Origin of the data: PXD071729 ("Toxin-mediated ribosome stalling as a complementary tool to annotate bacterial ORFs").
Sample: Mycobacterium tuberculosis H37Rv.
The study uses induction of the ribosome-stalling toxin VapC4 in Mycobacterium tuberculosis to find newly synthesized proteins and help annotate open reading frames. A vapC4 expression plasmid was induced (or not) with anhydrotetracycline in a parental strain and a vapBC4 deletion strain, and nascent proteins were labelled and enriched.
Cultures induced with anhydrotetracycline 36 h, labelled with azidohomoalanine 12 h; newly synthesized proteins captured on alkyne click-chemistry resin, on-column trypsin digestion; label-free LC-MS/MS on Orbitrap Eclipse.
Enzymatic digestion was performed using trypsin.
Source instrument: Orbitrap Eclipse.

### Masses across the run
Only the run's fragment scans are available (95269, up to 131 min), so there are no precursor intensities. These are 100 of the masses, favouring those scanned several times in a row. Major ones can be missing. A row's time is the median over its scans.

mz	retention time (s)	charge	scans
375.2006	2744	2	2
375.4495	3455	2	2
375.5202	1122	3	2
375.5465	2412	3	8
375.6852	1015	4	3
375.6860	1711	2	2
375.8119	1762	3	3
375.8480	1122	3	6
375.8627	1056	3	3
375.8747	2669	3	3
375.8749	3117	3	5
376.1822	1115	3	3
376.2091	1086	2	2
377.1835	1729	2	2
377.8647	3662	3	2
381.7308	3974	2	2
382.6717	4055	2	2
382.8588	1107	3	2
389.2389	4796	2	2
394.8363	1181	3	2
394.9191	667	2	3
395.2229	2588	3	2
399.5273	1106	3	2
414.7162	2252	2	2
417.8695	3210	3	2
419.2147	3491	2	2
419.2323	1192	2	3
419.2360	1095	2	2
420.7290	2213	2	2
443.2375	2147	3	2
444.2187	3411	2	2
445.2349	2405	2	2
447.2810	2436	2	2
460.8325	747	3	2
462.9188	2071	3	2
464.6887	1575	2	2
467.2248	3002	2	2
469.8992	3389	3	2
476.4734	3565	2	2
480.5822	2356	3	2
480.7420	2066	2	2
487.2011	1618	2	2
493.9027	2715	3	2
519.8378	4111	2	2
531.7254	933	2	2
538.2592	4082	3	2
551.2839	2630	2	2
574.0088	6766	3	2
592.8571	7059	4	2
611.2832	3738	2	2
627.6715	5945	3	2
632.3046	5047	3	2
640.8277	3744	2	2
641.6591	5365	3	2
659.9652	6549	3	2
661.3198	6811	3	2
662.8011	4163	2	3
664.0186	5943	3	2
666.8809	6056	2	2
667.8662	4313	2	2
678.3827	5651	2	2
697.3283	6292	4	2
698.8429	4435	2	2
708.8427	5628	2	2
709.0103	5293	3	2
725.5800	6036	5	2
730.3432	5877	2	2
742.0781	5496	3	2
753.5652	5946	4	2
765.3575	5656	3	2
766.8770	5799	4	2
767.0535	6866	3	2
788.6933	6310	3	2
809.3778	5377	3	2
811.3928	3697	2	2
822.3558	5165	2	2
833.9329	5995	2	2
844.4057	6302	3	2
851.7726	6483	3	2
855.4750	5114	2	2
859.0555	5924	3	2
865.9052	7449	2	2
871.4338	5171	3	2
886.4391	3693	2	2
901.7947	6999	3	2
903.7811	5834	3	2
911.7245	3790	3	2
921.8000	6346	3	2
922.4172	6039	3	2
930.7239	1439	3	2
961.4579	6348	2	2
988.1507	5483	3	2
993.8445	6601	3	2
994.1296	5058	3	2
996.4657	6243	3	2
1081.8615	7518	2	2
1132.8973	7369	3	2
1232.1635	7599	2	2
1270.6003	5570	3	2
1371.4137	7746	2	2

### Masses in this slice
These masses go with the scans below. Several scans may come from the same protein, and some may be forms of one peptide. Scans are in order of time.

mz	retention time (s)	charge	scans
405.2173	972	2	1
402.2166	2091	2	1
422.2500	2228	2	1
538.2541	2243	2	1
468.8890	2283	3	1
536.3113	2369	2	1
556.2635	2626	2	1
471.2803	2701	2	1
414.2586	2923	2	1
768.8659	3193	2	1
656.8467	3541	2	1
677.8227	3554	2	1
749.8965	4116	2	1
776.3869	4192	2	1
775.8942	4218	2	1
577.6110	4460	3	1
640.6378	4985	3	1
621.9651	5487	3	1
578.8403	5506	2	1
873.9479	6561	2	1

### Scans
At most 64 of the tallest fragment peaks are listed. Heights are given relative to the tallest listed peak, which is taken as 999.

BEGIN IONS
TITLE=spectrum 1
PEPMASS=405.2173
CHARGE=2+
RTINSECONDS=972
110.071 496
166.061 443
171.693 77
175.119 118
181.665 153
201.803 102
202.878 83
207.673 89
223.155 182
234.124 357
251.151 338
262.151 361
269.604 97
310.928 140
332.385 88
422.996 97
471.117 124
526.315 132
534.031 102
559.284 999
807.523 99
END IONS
Leading candidate: IHPAESR - 0.90
Protein: DNA ligase C (ligC, L0TDE1)
Ion assignments: 110.071 imm(H), 175.119 y1, 223.155 a2, 251.151 b2, 262.151 y2, 559.284 y5

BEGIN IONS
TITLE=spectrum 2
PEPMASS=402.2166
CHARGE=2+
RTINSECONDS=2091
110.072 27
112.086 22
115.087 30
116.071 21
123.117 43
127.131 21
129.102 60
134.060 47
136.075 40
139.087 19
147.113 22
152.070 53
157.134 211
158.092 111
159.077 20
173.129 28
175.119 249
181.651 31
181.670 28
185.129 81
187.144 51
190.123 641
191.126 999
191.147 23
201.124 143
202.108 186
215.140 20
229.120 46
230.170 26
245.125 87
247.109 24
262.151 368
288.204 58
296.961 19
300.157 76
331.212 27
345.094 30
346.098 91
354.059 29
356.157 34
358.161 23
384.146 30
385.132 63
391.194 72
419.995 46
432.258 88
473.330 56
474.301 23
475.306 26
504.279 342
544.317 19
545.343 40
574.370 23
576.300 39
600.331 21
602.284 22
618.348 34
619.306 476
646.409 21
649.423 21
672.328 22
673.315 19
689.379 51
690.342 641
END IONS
Leading candidate: IADLESR - 0.99
Protein: Large ribosomal subunit protein uL10 (rplJ, P9WHE7)
Ion assignments: 112.086 imm(R-NH3), 157.134 a2, 158.092 y1-NH3, 175.119 y1, 185.129 b2, 201.124 int. DL-CO, 229.120 int. DL, 245.125 y2-NH3, 262.151 y2, 300.157 b3, 358.161 int. DLE, 391.194 y3, 504.279 y4, 602.284 y5-NH3, 619.306 y5, 672.328 y6-H2O, 673.315 y6-NH3, 690.342 y6

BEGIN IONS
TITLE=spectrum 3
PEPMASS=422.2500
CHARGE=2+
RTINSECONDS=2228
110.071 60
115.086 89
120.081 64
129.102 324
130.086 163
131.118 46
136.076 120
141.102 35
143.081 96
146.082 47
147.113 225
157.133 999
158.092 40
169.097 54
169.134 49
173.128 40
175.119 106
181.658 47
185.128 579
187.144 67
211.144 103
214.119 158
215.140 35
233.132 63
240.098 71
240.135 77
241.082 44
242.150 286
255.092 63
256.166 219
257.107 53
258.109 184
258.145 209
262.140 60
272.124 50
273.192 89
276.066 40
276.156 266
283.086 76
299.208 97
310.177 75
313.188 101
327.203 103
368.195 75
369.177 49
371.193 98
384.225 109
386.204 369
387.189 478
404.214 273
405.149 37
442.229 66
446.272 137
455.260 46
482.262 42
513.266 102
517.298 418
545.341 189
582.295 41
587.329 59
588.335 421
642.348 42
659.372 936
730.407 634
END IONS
Leading candidate: LAAALQEK - 0.99
Protein: Large ribosomal subunit protein uL10 (rplJ, P9WHE7)
Ion assignments: 115.086 int. AA-CO, 129.102 y1-H2O, 130.086 y1-NH3, 143.081 int. AA, 147.113 y1, 157.133 a2, 185.128 b2, 214.119 int. AAA, 240.098 int. QE-H2O, 242.150 int. LQ, 256.166 b3, 258.109 int. QE, 258.145 y2-H2O, 276.156 y2, 299.208 a4, 313.188 int. ALQ, 327.203 b4, 371.193 int. LQE, 384.225 int. AALQ, 386.204 y3-H2O, 387.189 y3-NH3, 404.214 y3, 442.229 int. ALQE, 517.298 y4, 588.335 y5, 642.348 y6-NH3, 659.372 y6, 730.407 y7

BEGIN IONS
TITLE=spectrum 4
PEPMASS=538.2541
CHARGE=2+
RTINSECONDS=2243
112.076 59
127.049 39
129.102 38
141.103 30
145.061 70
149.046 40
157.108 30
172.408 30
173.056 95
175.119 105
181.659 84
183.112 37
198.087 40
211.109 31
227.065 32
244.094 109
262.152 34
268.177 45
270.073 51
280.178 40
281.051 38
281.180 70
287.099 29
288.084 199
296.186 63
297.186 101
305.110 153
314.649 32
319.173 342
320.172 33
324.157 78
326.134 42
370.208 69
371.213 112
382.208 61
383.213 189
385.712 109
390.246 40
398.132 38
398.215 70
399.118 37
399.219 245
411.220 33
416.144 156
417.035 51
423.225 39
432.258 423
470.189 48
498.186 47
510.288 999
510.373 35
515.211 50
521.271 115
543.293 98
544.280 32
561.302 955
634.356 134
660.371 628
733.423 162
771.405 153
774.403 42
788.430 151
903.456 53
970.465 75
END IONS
Leading candidate: DGDQVELGSR - 0.99
Protein: DNA ligase C (ligC, L0TDE1)
Ion assignments: 145.061 a2, 157.108 y1-H2O, 173.056 b2, 175.119 y1, 244.094 int. DQ, 262.152 y2, 270.073 b3-H2O, 288.084 b3, 319.173 y3, 385.712 y7-H2O^2, 398.132 b4-H2O, 399.118 b4-NH3, 416.144 b4, 432.258 y4, 498.186 b5-NH3, 515.211 b5, 543.293 y5-H2O, 561.302 y5, 660.371 y6, 771.405 y7-NH3, 788.430 y7, 903.456 y8

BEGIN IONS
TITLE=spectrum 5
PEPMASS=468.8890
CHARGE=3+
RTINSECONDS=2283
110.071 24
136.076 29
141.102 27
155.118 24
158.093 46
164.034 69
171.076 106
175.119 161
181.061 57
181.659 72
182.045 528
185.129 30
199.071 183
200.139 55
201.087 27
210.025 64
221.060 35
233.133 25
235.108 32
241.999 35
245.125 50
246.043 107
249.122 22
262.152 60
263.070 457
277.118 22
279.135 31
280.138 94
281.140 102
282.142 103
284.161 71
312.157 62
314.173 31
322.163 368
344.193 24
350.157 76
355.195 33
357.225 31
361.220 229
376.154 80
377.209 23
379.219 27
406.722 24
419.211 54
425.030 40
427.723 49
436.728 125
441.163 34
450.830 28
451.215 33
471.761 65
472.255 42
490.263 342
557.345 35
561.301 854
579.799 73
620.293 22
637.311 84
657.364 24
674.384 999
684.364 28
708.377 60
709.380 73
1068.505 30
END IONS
Leading candidate: MDTDNDRPTLAR - 0.85; something unlisted - 0.15
Protein: 8-amino-7-oxononanoate synthase bioF2 (ERS007681_03203, A0A654TCG9)
Ion assignments: 158.093 y1-NH3, 175.119 y1, 357.225 y6^2, 471.761 y8^2, 557.345 y5, 579.799 y10^2, 637.311 y11^2
Probable second peptide in the scan: DM[+15.9949]LAEVSR [z=2] - 262.152 y2, 263.070 b2, 361.220 y3, 376.154 b3, 490.263 y4, 561.301 y5, 674.384 y6

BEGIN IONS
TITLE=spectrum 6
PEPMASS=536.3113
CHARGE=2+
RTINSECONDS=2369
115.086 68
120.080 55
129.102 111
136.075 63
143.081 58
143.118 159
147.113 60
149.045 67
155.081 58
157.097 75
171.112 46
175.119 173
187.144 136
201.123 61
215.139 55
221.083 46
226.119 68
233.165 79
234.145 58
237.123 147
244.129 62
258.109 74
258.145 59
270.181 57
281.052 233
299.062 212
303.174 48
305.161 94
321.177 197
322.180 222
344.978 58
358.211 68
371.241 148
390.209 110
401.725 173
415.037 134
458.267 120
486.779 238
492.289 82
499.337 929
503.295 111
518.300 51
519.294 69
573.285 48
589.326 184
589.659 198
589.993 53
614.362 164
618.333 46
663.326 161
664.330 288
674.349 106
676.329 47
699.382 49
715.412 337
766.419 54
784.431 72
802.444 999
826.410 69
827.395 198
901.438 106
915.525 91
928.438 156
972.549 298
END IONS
Leading candidate: VGISTDPVRK - 0.99
Protein: Putative peroxiredoxin Rv1608c (bcpB, P9WID9)
Ion assignments: 129.102 a2, 143.118 int. GI-CO, 147.113 y1, 157.097 b2, 171.112 int. GI, 201.123 int. IS, 258.145 int. GIS, 270.181 b3, 358.211 y6^2, 401.725 y7^2, 458.267 b5, 486.779 y9^2, 499.337 y4, 573.285 b6, 614.362 y5, 715.412 y6, 784.431 y7-H2O, 802.444 y7, 915.525 y8, 972.549 y9
Probable second peptide in the scan: AATYC[+57.0215]LSQR [z=2] - 143.081 b2, 175.119 y1, 244.129 b3, 390.209 y3, 503.295 y4, 663.326 y5

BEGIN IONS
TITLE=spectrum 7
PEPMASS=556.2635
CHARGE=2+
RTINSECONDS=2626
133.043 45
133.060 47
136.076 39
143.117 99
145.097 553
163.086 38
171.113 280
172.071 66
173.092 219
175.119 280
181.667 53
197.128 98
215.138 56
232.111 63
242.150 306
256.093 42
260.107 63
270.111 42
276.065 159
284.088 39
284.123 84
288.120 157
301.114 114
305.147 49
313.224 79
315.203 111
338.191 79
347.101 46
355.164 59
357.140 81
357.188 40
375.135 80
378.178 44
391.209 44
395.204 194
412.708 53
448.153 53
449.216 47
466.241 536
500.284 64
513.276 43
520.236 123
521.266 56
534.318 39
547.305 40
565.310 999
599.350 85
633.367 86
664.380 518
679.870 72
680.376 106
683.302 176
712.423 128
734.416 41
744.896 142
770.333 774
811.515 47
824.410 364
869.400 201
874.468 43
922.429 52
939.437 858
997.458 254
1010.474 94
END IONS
Leading candidate: TADC[+57.0215]VVAGYR - 0.99
Protein: DNA ligase C (ligC, L0TDE1)
Ion assignments: 133.043 imm(C(cam)), 136.076 imm(Y), 143.117 int. VA-CO, 145.097 a2, 171.113 int. VA, 173.092 b2, 175.119 y1, 232.111 int. C[+57.0215]V-CO, 260.107 int. C[+57.0215]V, 270.111 b3-H2O, 276.065 int. DC[+57.0215], 288.120 b3, 347.101 int. ADC[+57.0215], 375.135 int. DC[+57.0215]V, 378.178 y3-NH3, 395.204 y3, 412.708 y7^2, 448.153 b4, 449.216 y4-NH3, 466.241 y4, 565.310 y5, 664.380 y6, 824.410 y7, 939.437 y8, 1010.474 y9

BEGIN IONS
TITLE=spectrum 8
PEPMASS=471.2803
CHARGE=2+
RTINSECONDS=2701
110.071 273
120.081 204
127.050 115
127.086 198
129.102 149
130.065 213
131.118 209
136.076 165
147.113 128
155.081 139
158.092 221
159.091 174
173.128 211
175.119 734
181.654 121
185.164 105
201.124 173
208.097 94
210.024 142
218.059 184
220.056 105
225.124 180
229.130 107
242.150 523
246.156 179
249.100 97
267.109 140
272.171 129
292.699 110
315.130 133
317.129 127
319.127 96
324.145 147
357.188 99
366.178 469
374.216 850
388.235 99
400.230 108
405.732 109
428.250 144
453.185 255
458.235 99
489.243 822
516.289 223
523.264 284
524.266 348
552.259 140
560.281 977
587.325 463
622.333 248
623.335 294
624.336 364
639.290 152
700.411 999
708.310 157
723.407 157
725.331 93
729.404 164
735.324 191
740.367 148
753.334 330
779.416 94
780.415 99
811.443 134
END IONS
Leading candidate: LQLAQAAAR - 0.99
Protein: Probable transcriptional regulatory protein (Probably LuxR/UhpA-family) (Rv0386, O53720)
Ion assignments: 158.092 y1-NH3, 175.119 y1, 225.124 b2-NH3, 229.130 y2-NH3, 242.150 b2, 246.156 y2, 516.289 y5, 587.325 y6, 700.411 y7, 811.443 y8-NH3
Probable second peptide in the scan: VEHWSNVADQAR [z=3] - 366.178 b3, 374.216 y3, 489.243 y4, 552.259 b4, 560.281 y5, 639.290 b5, 753.334 b6

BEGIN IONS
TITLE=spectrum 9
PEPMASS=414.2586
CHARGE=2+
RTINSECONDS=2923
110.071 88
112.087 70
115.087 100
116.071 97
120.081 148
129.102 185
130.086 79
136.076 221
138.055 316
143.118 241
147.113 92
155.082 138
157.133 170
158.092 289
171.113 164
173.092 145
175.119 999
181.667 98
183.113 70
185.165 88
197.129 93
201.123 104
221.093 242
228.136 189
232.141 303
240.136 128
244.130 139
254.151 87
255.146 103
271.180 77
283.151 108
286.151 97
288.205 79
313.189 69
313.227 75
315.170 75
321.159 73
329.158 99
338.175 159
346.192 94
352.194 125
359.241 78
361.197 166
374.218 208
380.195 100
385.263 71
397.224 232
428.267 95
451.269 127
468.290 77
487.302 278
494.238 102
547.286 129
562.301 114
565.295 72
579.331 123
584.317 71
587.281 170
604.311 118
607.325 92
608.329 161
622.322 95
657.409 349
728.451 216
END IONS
Leading candidate: VAGLIAAGR - 0.99
Protein: GCN5-related N-acetyltransferase (Rv2867c, I6XFI7)
Ion assignments: 112.087 imm(R-NH3), 143.118 a2, 158.092 y1-NH3, 171.113 b2, 175.119 y1, 228.136 b3, 232.141 y2, 286.151 y3-NH3, 313.189 int. IAAG, 374.218 y4, 487.302 y5, 657.409 y7, 728.451 y8

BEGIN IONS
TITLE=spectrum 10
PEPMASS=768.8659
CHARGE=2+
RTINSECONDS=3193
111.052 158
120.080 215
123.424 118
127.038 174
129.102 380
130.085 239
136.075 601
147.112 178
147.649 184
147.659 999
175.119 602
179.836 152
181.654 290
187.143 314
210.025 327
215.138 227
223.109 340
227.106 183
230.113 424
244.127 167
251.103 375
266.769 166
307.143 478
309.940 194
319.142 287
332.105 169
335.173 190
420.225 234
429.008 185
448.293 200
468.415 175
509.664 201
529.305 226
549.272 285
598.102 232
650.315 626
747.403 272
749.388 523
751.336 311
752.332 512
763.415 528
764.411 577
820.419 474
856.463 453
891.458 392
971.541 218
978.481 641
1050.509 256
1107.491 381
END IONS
Leading candidate: LTDDNSAAVTEIC[+57.0215]K - 0.99
Protein: Probable transcriptional regulatory protein (Probably LuxR/UhpA-family) (Rv0386, O53720)
Ion assignments: 129.102 y1-H2O, 130.085 y1-NH3, 147.112 y1, 187.143 a2, 215.138 b2, 230.113 int. SAA, 307.143 y2, 332.105 int. TDD, 420.225 y3, 549.272 y4, 650.315 y5, 749.388 y6, 820.419 y7, 891.458 y8, 978.481 y9

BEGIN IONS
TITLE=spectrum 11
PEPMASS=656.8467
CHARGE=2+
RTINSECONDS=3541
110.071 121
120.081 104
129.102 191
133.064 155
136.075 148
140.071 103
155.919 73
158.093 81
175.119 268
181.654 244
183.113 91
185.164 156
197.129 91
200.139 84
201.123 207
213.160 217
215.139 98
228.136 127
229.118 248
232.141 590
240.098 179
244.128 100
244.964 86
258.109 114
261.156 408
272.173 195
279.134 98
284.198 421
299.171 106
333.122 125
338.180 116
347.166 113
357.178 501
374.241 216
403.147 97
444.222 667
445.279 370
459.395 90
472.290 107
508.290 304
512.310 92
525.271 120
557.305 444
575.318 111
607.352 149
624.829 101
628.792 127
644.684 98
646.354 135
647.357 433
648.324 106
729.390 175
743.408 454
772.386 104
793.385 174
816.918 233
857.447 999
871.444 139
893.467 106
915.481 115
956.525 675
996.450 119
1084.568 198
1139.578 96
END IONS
Leading candidate: VEQVNSVLPDGR - 0.99
Protein: Acetyl hydrolase MbtJ (mbtJ, Q79FE8)
Ion assignments: 158.093 y1-NH3, 175.119 y1, 185.164 int. VL-CO, 200.139 int. QV-CO, 201.123 a2, 213.160 int. VL, 228.136 int. QV, 229.118 b2, 232.141 y2, 240.098 int. EQ-H2O, 258.109 int. EQ, 347.166 y3, 357.178 b3, 444.222 y4, 557.305 y5, 743.408 y7, 857.447 y8, 956.525 y9, 1084.568 y10

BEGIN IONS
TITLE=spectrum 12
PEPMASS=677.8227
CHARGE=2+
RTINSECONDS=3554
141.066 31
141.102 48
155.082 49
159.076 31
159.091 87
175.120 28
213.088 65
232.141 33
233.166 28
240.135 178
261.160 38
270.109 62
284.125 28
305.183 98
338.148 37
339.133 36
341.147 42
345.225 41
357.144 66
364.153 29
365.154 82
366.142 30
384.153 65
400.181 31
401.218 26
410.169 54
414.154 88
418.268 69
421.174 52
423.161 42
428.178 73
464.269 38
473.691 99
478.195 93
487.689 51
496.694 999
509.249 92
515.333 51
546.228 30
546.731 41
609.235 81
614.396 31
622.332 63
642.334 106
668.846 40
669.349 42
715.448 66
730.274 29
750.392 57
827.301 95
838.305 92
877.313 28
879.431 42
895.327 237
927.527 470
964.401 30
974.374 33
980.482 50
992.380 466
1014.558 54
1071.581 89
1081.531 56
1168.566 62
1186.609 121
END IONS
Leading candidate: WSTTEQLGYNR - 0.90
Protein: L,D-transpeptidase 2 (ldtB, I6Y9J2)
Ion assignments: 159.091 imm(W), 175.120 y1, 509.249 y4, 622.332 y5, 750.392 y6, 879.431 y7, 980.482 y8, 1081.531 y9, 1168.566 y10
Probable second peptide in the scan: APDGSPDTVAVIGR [z=2] - 232.141 y2, 284.125 b3, 341.147 b4, 345.225 y3, 428.178 b5, 515.333 y5, 614.396 y6, 715.448 y7, 927.527 y9, 1014.558 y10, 1071.581 y11, 1186.609 y12

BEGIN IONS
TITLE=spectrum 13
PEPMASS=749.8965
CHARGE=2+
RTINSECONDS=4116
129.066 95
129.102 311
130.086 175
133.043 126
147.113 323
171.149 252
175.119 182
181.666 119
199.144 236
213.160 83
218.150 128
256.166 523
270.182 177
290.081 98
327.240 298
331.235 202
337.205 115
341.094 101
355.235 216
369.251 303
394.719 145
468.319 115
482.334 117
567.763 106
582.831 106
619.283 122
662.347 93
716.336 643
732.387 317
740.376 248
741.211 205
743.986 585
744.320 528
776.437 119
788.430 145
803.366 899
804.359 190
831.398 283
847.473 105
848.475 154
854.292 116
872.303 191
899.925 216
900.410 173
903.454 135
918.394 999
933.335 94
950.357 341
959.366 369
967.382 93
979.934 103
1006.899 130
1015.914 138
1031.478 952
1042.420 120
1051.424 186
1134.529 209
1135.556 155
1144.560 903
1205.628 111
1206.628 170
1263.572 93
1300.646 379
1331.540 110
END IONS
Leading candidate: VVGVLLDSPGSGQDR - 0.99
Protein: Protein Rv3254 (Rv3254, O05897)
Ion assignments: 171.149 a2, 175.119 y1, 199.144 b2, 213.160 int. VL, 256.166 b3, 270.182 int. GVL, 327.240 a4, 355.235 b4, 369.251 int. VGVL, 468.319 b5, 619.283 y6, 716.336 y7, 803.366 y8, 918.394 y9, 1031.478 y10, 1144.560 y11, 1300.646 y13
Probable second peptide in the scan: EC[+57.0215]C[+57.0215]HGDLLEC[+57.0215]ADDRADLAK [z=3] - 147.113 y1, 218.150 y2, 290.081 b2, 331.235 y3, 788.430 y7, 872.303 b7, 903.454 y8, 1134.529 y10, 1263.572 y11

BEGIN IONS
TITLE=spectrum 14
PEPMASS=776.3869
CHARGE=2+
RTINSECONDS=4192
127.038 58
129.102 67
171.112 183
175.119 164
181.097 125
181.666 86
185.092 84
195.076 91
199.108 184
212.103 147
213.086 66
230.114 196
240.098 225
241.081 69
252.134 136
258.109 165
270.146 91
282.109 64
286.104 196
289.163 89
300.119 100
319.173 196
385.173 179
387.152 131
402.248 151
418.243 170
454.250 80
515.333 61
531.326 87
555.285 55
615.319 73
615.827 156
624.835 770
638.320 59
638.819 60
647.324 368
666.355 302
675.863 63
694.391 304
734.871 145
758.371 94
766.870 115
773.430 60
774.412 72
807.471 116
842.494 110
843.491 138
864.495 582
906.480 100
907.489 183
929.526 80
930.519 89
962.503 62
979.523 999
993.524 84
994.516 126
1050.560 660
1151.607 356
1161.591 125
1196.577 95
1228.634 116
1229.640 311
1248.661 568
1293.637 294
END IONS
Leading candidate: DSTPTAN[+0.9840]GIYIVGSR - 0.99
Protein: L,D-transpeptidase 2 (ldtB, I6Y9J2)
Ion assignments: 171.112 int. GI, 175.119 y1, 181.097 int. TP-H2O, 199.108 int. TP, 252.134 int. PTA-H2O, 270.146 int. PTA, 286.104 b3-H2O, 319.173 y3, 385.173 int. PTAN[+0.9840], 418.243 y4, 531.326 y5, 615.827 y12-H2O^2, 624.835 y12^2, 666.355 y13-H2O^2, 694.391 y6, 807.471 y7, 864.495 y8, 962.503 y9-NH3, 979.523 y9, 1050.560 y10, 1151.607 y11, 1248.661 y12

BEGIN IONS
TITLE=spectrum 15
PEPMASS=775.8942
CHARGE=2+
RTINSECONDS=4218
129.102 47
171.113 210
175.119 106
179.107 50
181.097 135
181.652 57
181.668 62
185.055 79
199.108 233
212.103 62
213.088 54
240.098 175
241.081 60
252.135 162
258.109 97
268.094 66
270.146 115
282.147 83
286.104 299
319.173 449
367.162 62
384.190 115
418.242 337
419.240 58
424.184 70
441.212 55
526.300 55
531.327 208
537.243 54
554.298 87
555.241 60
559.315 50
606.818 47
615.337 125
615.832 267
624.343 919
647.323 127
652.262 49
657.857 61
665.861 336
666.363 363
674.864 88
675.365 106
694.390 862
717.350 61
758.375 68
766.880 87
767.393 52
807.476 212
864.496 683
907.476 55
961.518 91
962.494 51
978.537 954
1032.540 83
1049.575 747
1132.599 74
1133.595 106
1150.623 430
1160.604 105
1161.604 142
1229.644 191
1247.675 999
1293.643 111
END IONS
Relative to scan 14, the neutral mass is about 0.99 Da lighter. Shared peaks include that scan's y1, y3, y4, y5, y6, y7 and y8. Shifted by that mass, divided by the ion's charge: that scan's y9 to 978.537, y10 to 1049.575, y11 to 1150.623, y12 to 1247.675, y12^2 to 624.343.
Leading candidate: DSTPTANGIYIVGSR - 0.99
Protein: L,D-transpeptidase 2 (ldtB, I6Y9J2)
Ion assignments: 171.113 int. GI, 175.119 y1, 181.097 int. TP-H2O, 185.055 b2-H2O, 199.108 int. TP, 252.135 int. PTA-H2O, 270.146 int. PTA, 286.104 b3-H2O, 319.173 y3, 384.190 int. PTAN, 418.242 y4, 441.212 int. PTANG, 531.327 y5, 554.298 int. PTANGI, 555.241 b6-H2O, 615.337 y12-H2O^2, 615.832 y12-NH3^2, 624.343 y12^2, 665.861 y13-H2O^2, 666.363 y13-H2O^2 isotope, 674.864 y13^2, 675.365 y13^2 isotope, 694.390 y6, 807.476 y7, 864.496 y8, 961.518 y9-NH3, 978.537 y9, 1032.540 y10-NH3, 1049.575 y10, 1133.595 y11-NH3, 1150.623 y11, 1247.675 y12

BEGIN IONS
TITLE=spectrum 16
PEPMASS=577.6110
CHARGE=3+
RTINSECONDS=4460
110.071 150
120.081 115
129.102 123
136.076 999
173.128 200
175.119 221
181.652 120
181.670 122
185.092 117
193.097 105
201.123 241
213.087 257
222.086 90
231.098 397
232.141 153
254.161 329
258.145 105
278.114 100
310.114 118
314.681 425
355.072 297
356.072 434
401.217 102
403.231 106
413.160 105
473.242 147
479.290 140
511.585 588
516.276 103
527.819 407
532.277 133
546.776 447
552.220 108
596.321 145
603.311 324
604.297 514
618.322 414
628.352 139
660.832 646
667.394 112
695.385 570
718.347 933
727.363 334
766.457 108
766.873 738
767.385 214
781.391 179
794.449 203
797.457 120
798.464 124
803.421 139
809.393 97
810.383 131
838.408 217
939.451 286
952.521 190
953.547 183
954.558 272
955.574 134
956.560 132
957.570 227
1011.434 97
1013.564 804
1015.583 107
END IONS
Leading candidate: GGYMDGHPLTVAEVER - 0.90
Protein: Large ribosomal subunit protein uL10 (rplJ, P9WHE7)
Ion assignments: 110.071 imm(H), 136.076 imm(Y), 175.119 y1, 278.114 b3, 310.114 int. DGH, 403.231 y3, 532.277 y4, 603.311 y5, 727.363 y13^2, 803.421 y7, 1011.434 b10-H2O, 1013.564 y9

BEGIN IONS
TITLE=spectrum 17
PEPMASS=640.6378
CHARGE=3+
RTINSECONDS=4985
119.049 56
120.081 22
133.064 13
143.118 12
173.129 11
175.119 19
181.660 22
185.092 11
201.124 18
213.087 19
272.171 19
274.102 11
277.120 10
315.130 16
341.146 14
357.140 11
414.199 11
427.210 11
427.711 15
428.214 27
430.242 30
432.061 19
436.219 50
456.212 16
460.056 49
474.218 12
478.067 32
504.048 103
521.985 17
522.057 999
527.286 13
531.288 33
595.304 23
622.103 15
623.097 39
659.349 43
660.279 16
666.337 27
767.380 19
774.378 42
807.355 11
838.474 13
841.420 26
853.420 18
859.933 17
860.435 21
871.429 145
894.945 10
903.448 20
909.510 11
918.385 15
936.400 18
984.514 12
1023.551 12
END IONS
Leading candidate: TGDTVADFELPDQTGTPR - 0.99
Protein: Putative peroxiredoxin Rv1608c (bcpB, P9WID9)
Ion assignments: 120.081 imm(F), 175.119 y1, 272.171 y2, 274.102 b3, 341.146 int. PDQ, 357.140 b4-H2O, 427.210 y8-H2O^2, 427.711 y8-NH3^2, 430.242 y4, 436.219 y8^2, 456.212 b5-H2O, 474.218 b5, 531.288 y5, 659.349 y6, 660.279 b7, 774.378 y7, 807.355 b8, 853.420 y8-H2O, 871.429 y8, 918.385 b9-H2O, 936.400 b9, 984.514 y9

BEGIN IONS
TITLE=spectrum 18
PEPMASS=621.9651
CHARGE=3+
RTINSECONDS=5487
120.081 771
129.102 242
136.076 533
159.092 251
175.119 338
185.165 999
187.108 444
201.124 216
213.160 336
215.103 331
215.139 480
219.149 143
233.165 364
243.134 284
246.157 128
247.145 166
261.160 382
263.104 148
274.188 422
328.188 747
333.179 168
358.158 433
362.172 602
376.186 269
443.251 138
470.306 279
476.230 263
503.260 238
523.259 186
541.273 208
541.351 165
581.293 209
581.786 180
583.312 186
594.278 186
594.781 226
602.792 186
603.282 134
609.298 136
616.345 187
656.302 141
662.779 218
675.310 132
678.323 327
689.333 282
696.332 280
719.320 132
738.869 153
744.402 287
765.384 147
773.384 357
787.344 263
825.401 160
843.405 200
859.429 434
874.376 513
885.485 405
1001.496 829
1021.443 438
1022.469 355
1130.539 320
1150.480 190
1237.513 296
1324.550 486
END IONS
Leading candidate: VLDVISSEFSMDAHADK - 0.99
Protein: Putative peroxiredoxin Rv1608c (bcpB, P9WID9)
Ion assignments: 120.081 imm(F), 129.102 y1-H2O, 185.165 a2, 213.160 b2, 328.188 b3, 333.179 y3, 523.259 y5-H2O, 541.273 y5, 656.302 y6, 662.779 y12^2, 719.320 y13^2, 787.344 y7, 874.376 y8, 1021.443 y9, 1150.480 y10, 1237.513 y11, 1324.550 y12
Probable second peptide in the scan: HSGVDLSFYDQINDVR [z=3] - 175.119 y1, 274.188 y2, 503.260 y4, 609.298 b6, 616.345 y5, 696.332 b7, 744.402 y6, 843.405 b8, 859.429 y7

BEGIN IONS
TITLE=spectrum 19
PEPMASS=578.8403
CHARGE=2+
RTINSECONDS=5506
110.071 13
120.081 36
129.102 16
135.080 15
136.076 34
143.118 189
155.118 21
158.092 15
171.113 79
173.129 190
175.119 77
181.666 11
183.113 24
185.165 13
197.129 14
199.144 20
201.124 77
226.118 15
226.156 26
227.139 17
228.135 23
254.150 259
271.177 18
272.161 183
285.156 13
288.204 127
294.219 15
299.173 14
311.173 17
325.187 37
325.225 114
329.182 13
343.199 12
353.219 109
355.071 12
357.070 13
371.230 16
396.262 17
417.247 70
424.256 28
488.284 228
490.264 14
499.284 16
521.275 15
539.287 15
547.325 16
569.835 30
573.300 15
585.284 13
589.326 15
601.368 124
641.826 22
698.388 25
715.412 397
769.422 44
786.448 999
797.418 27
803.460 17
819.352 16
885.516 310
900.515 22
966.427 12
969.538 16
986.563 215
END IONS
Leading candidate: GLTVANLAELR - 0.99
Protein: Large ribosomal subunit protein uL10 (rplJ, P9WHE7)
Ion assignments: 143.118 a2, 158.092 y1-NH3, 171.113 b2, 173.129 int. TV-CO, 175.119 y1, 183.113 int. TV-H2O, 201.124 int. TV, 228.135 int. NL, 254.150 b3-H2O, 271.177 y2-NH3, 272.161 b3, 285.156 int. VAN, 288.204 y2, 299.173 int. ANL, 353.219 b4-H2O, 371.230 b4, 417.247 y3, 424.256 b5-H2O, 488.284 y4, 539.287 b6-NH3, 569.835 prec-H2O^2, 601.368 y5, 698.388 y6-NH3, 715.412 y6, 769.422 y7-NH3, 786.448 y7, 885.516 y8, 969.538 y9-NH3, 986.563 y9

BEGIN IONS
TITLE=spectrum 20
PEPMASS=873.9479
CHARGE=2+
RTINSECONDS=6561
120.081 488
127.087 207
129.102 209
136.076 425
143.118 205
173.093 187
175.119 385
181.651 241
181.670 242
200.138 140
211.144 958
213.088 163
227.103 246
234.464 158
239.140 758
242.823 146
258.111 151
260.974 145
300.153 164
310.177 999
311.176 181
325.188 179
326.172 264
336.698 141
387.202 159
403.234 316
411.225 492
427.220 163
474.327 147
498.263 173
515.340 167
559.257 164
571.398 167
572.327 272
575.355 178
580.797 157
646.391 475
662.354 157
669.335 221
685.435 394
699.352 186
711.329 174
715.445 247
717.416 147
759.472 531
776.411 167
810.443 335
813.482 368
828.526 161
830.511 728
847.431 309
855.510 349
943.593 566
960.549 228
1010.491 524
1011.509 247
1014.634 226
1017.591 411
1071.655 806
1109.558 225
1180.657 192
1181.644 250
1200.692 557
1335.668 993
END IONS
Leading candidate: ENSDTEGALALASSLLR - 0.99
Protein: Probable transcriptional regulatory protein (Probably LuxR/UhpA-family) (Rv0386, O53720)
Ion assignments: 175.119 y1, 258.111 int. EGA, 575.355 y5, 646.391 y6, 759.472 y7, 813.482 y8-NH3, 830.511 y8, 943.593 y9, 1014.634 y10, 1071.655 y11, 1200.692 y12

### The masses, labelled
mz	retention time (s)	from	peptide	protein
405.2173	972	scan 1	IHPAESR	ligC
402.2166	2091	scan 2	IADLESR	rplJ
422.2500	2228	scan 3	LAAALQEK	rplJ
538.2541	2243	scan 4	DGDQVELGSR	ligC
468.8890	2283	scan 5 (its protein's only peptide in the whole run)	MDTDNDRPTLAR	8-amino-7-oxononanoate synthase bioF2 (A0A654TCG9) (rests on one peptide)
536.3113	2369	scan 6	VGISTDPVRK	bcpB
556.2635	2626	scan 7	TADC[+57.0215]VVAGYR	ligC
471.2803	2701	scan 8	LQLAQAAAR	Probable transcriptional regulatory protein (Probably LuxR/UhpA-family) (O53720)
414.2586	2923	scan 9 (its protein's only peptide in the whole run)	VAGLIAAGR	GCN5-related N-acetyltransferase (I6XFI7) (rests on one peptide)
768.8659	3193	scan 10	LTDDNSAAVTEIC[+57.0215]K	Probable transcriptional regulatory protein (Probably LuxR/UhpA-family) (O53720)
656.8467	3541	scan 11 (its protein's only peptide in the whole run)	VEQVNSVLPDGR	mbtJ (rests on one peptide)
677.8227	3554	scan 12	WSTTEQLGYNR	ldtB
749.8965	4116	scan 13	VVGVLLDSPGSGQDR	Rv3254
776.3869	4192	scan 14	DSTPTAN[+0.9840]GIYIVGSR	ldtB
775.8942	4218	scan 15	DSTPTANGIYIVGSR	ldtB
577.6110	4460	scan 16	GGYMDGHPLTVAEVER	rplJ
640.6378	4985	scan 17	TGDTVADFELPDQTGTPR	bcpB
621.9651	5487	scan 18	VLDVISSEFSMDAHADK	bcpB
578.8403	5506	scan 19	GLTVANLAELR	rplJ
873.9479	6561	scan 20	ENSDTEGALALASSLLR	Probable transcriptional regulatory protein (Probably LuxR/UhpA-family) (O53720)

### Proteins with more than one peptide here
- Scans 1, 4 and 7: 3 peptides of DNA ligase C (ligC, L0TDE1). These scans cover residues 40-49, 96-102 and 205-214 of its 358 residues.
- Scans 2, 3, 16 and 19: 4 peptides of Large ribosomal subunit protein uL10 (rplJ, P9WHE7). These scans cover residues 30-40, 107-129 and 161-168 of its 178 residues.
- Scans 6, 17 and 18: 3 peptides of Putative peroxiredoxin Rv1608c (bcpB, P9WID9). These scans cover residues 3-20, 66-75 and 127-143 of its 154 residues.
- Scans 8, 10 and 20: 3 peptides of Probable transcriptional regulatory protein (Probably LuxR/UhpA-family) (Rv0386, O53720). These scans cover residues 364-377, 567-583 and 1075-1083 of its 1085 residues.
- Scans 12, 14 and 15: 2 peptides of L,D-transpeptidase 2 (ldtB, I6Y9J2). These scans cover residues 112-122 and 283-297 of its 408 residues.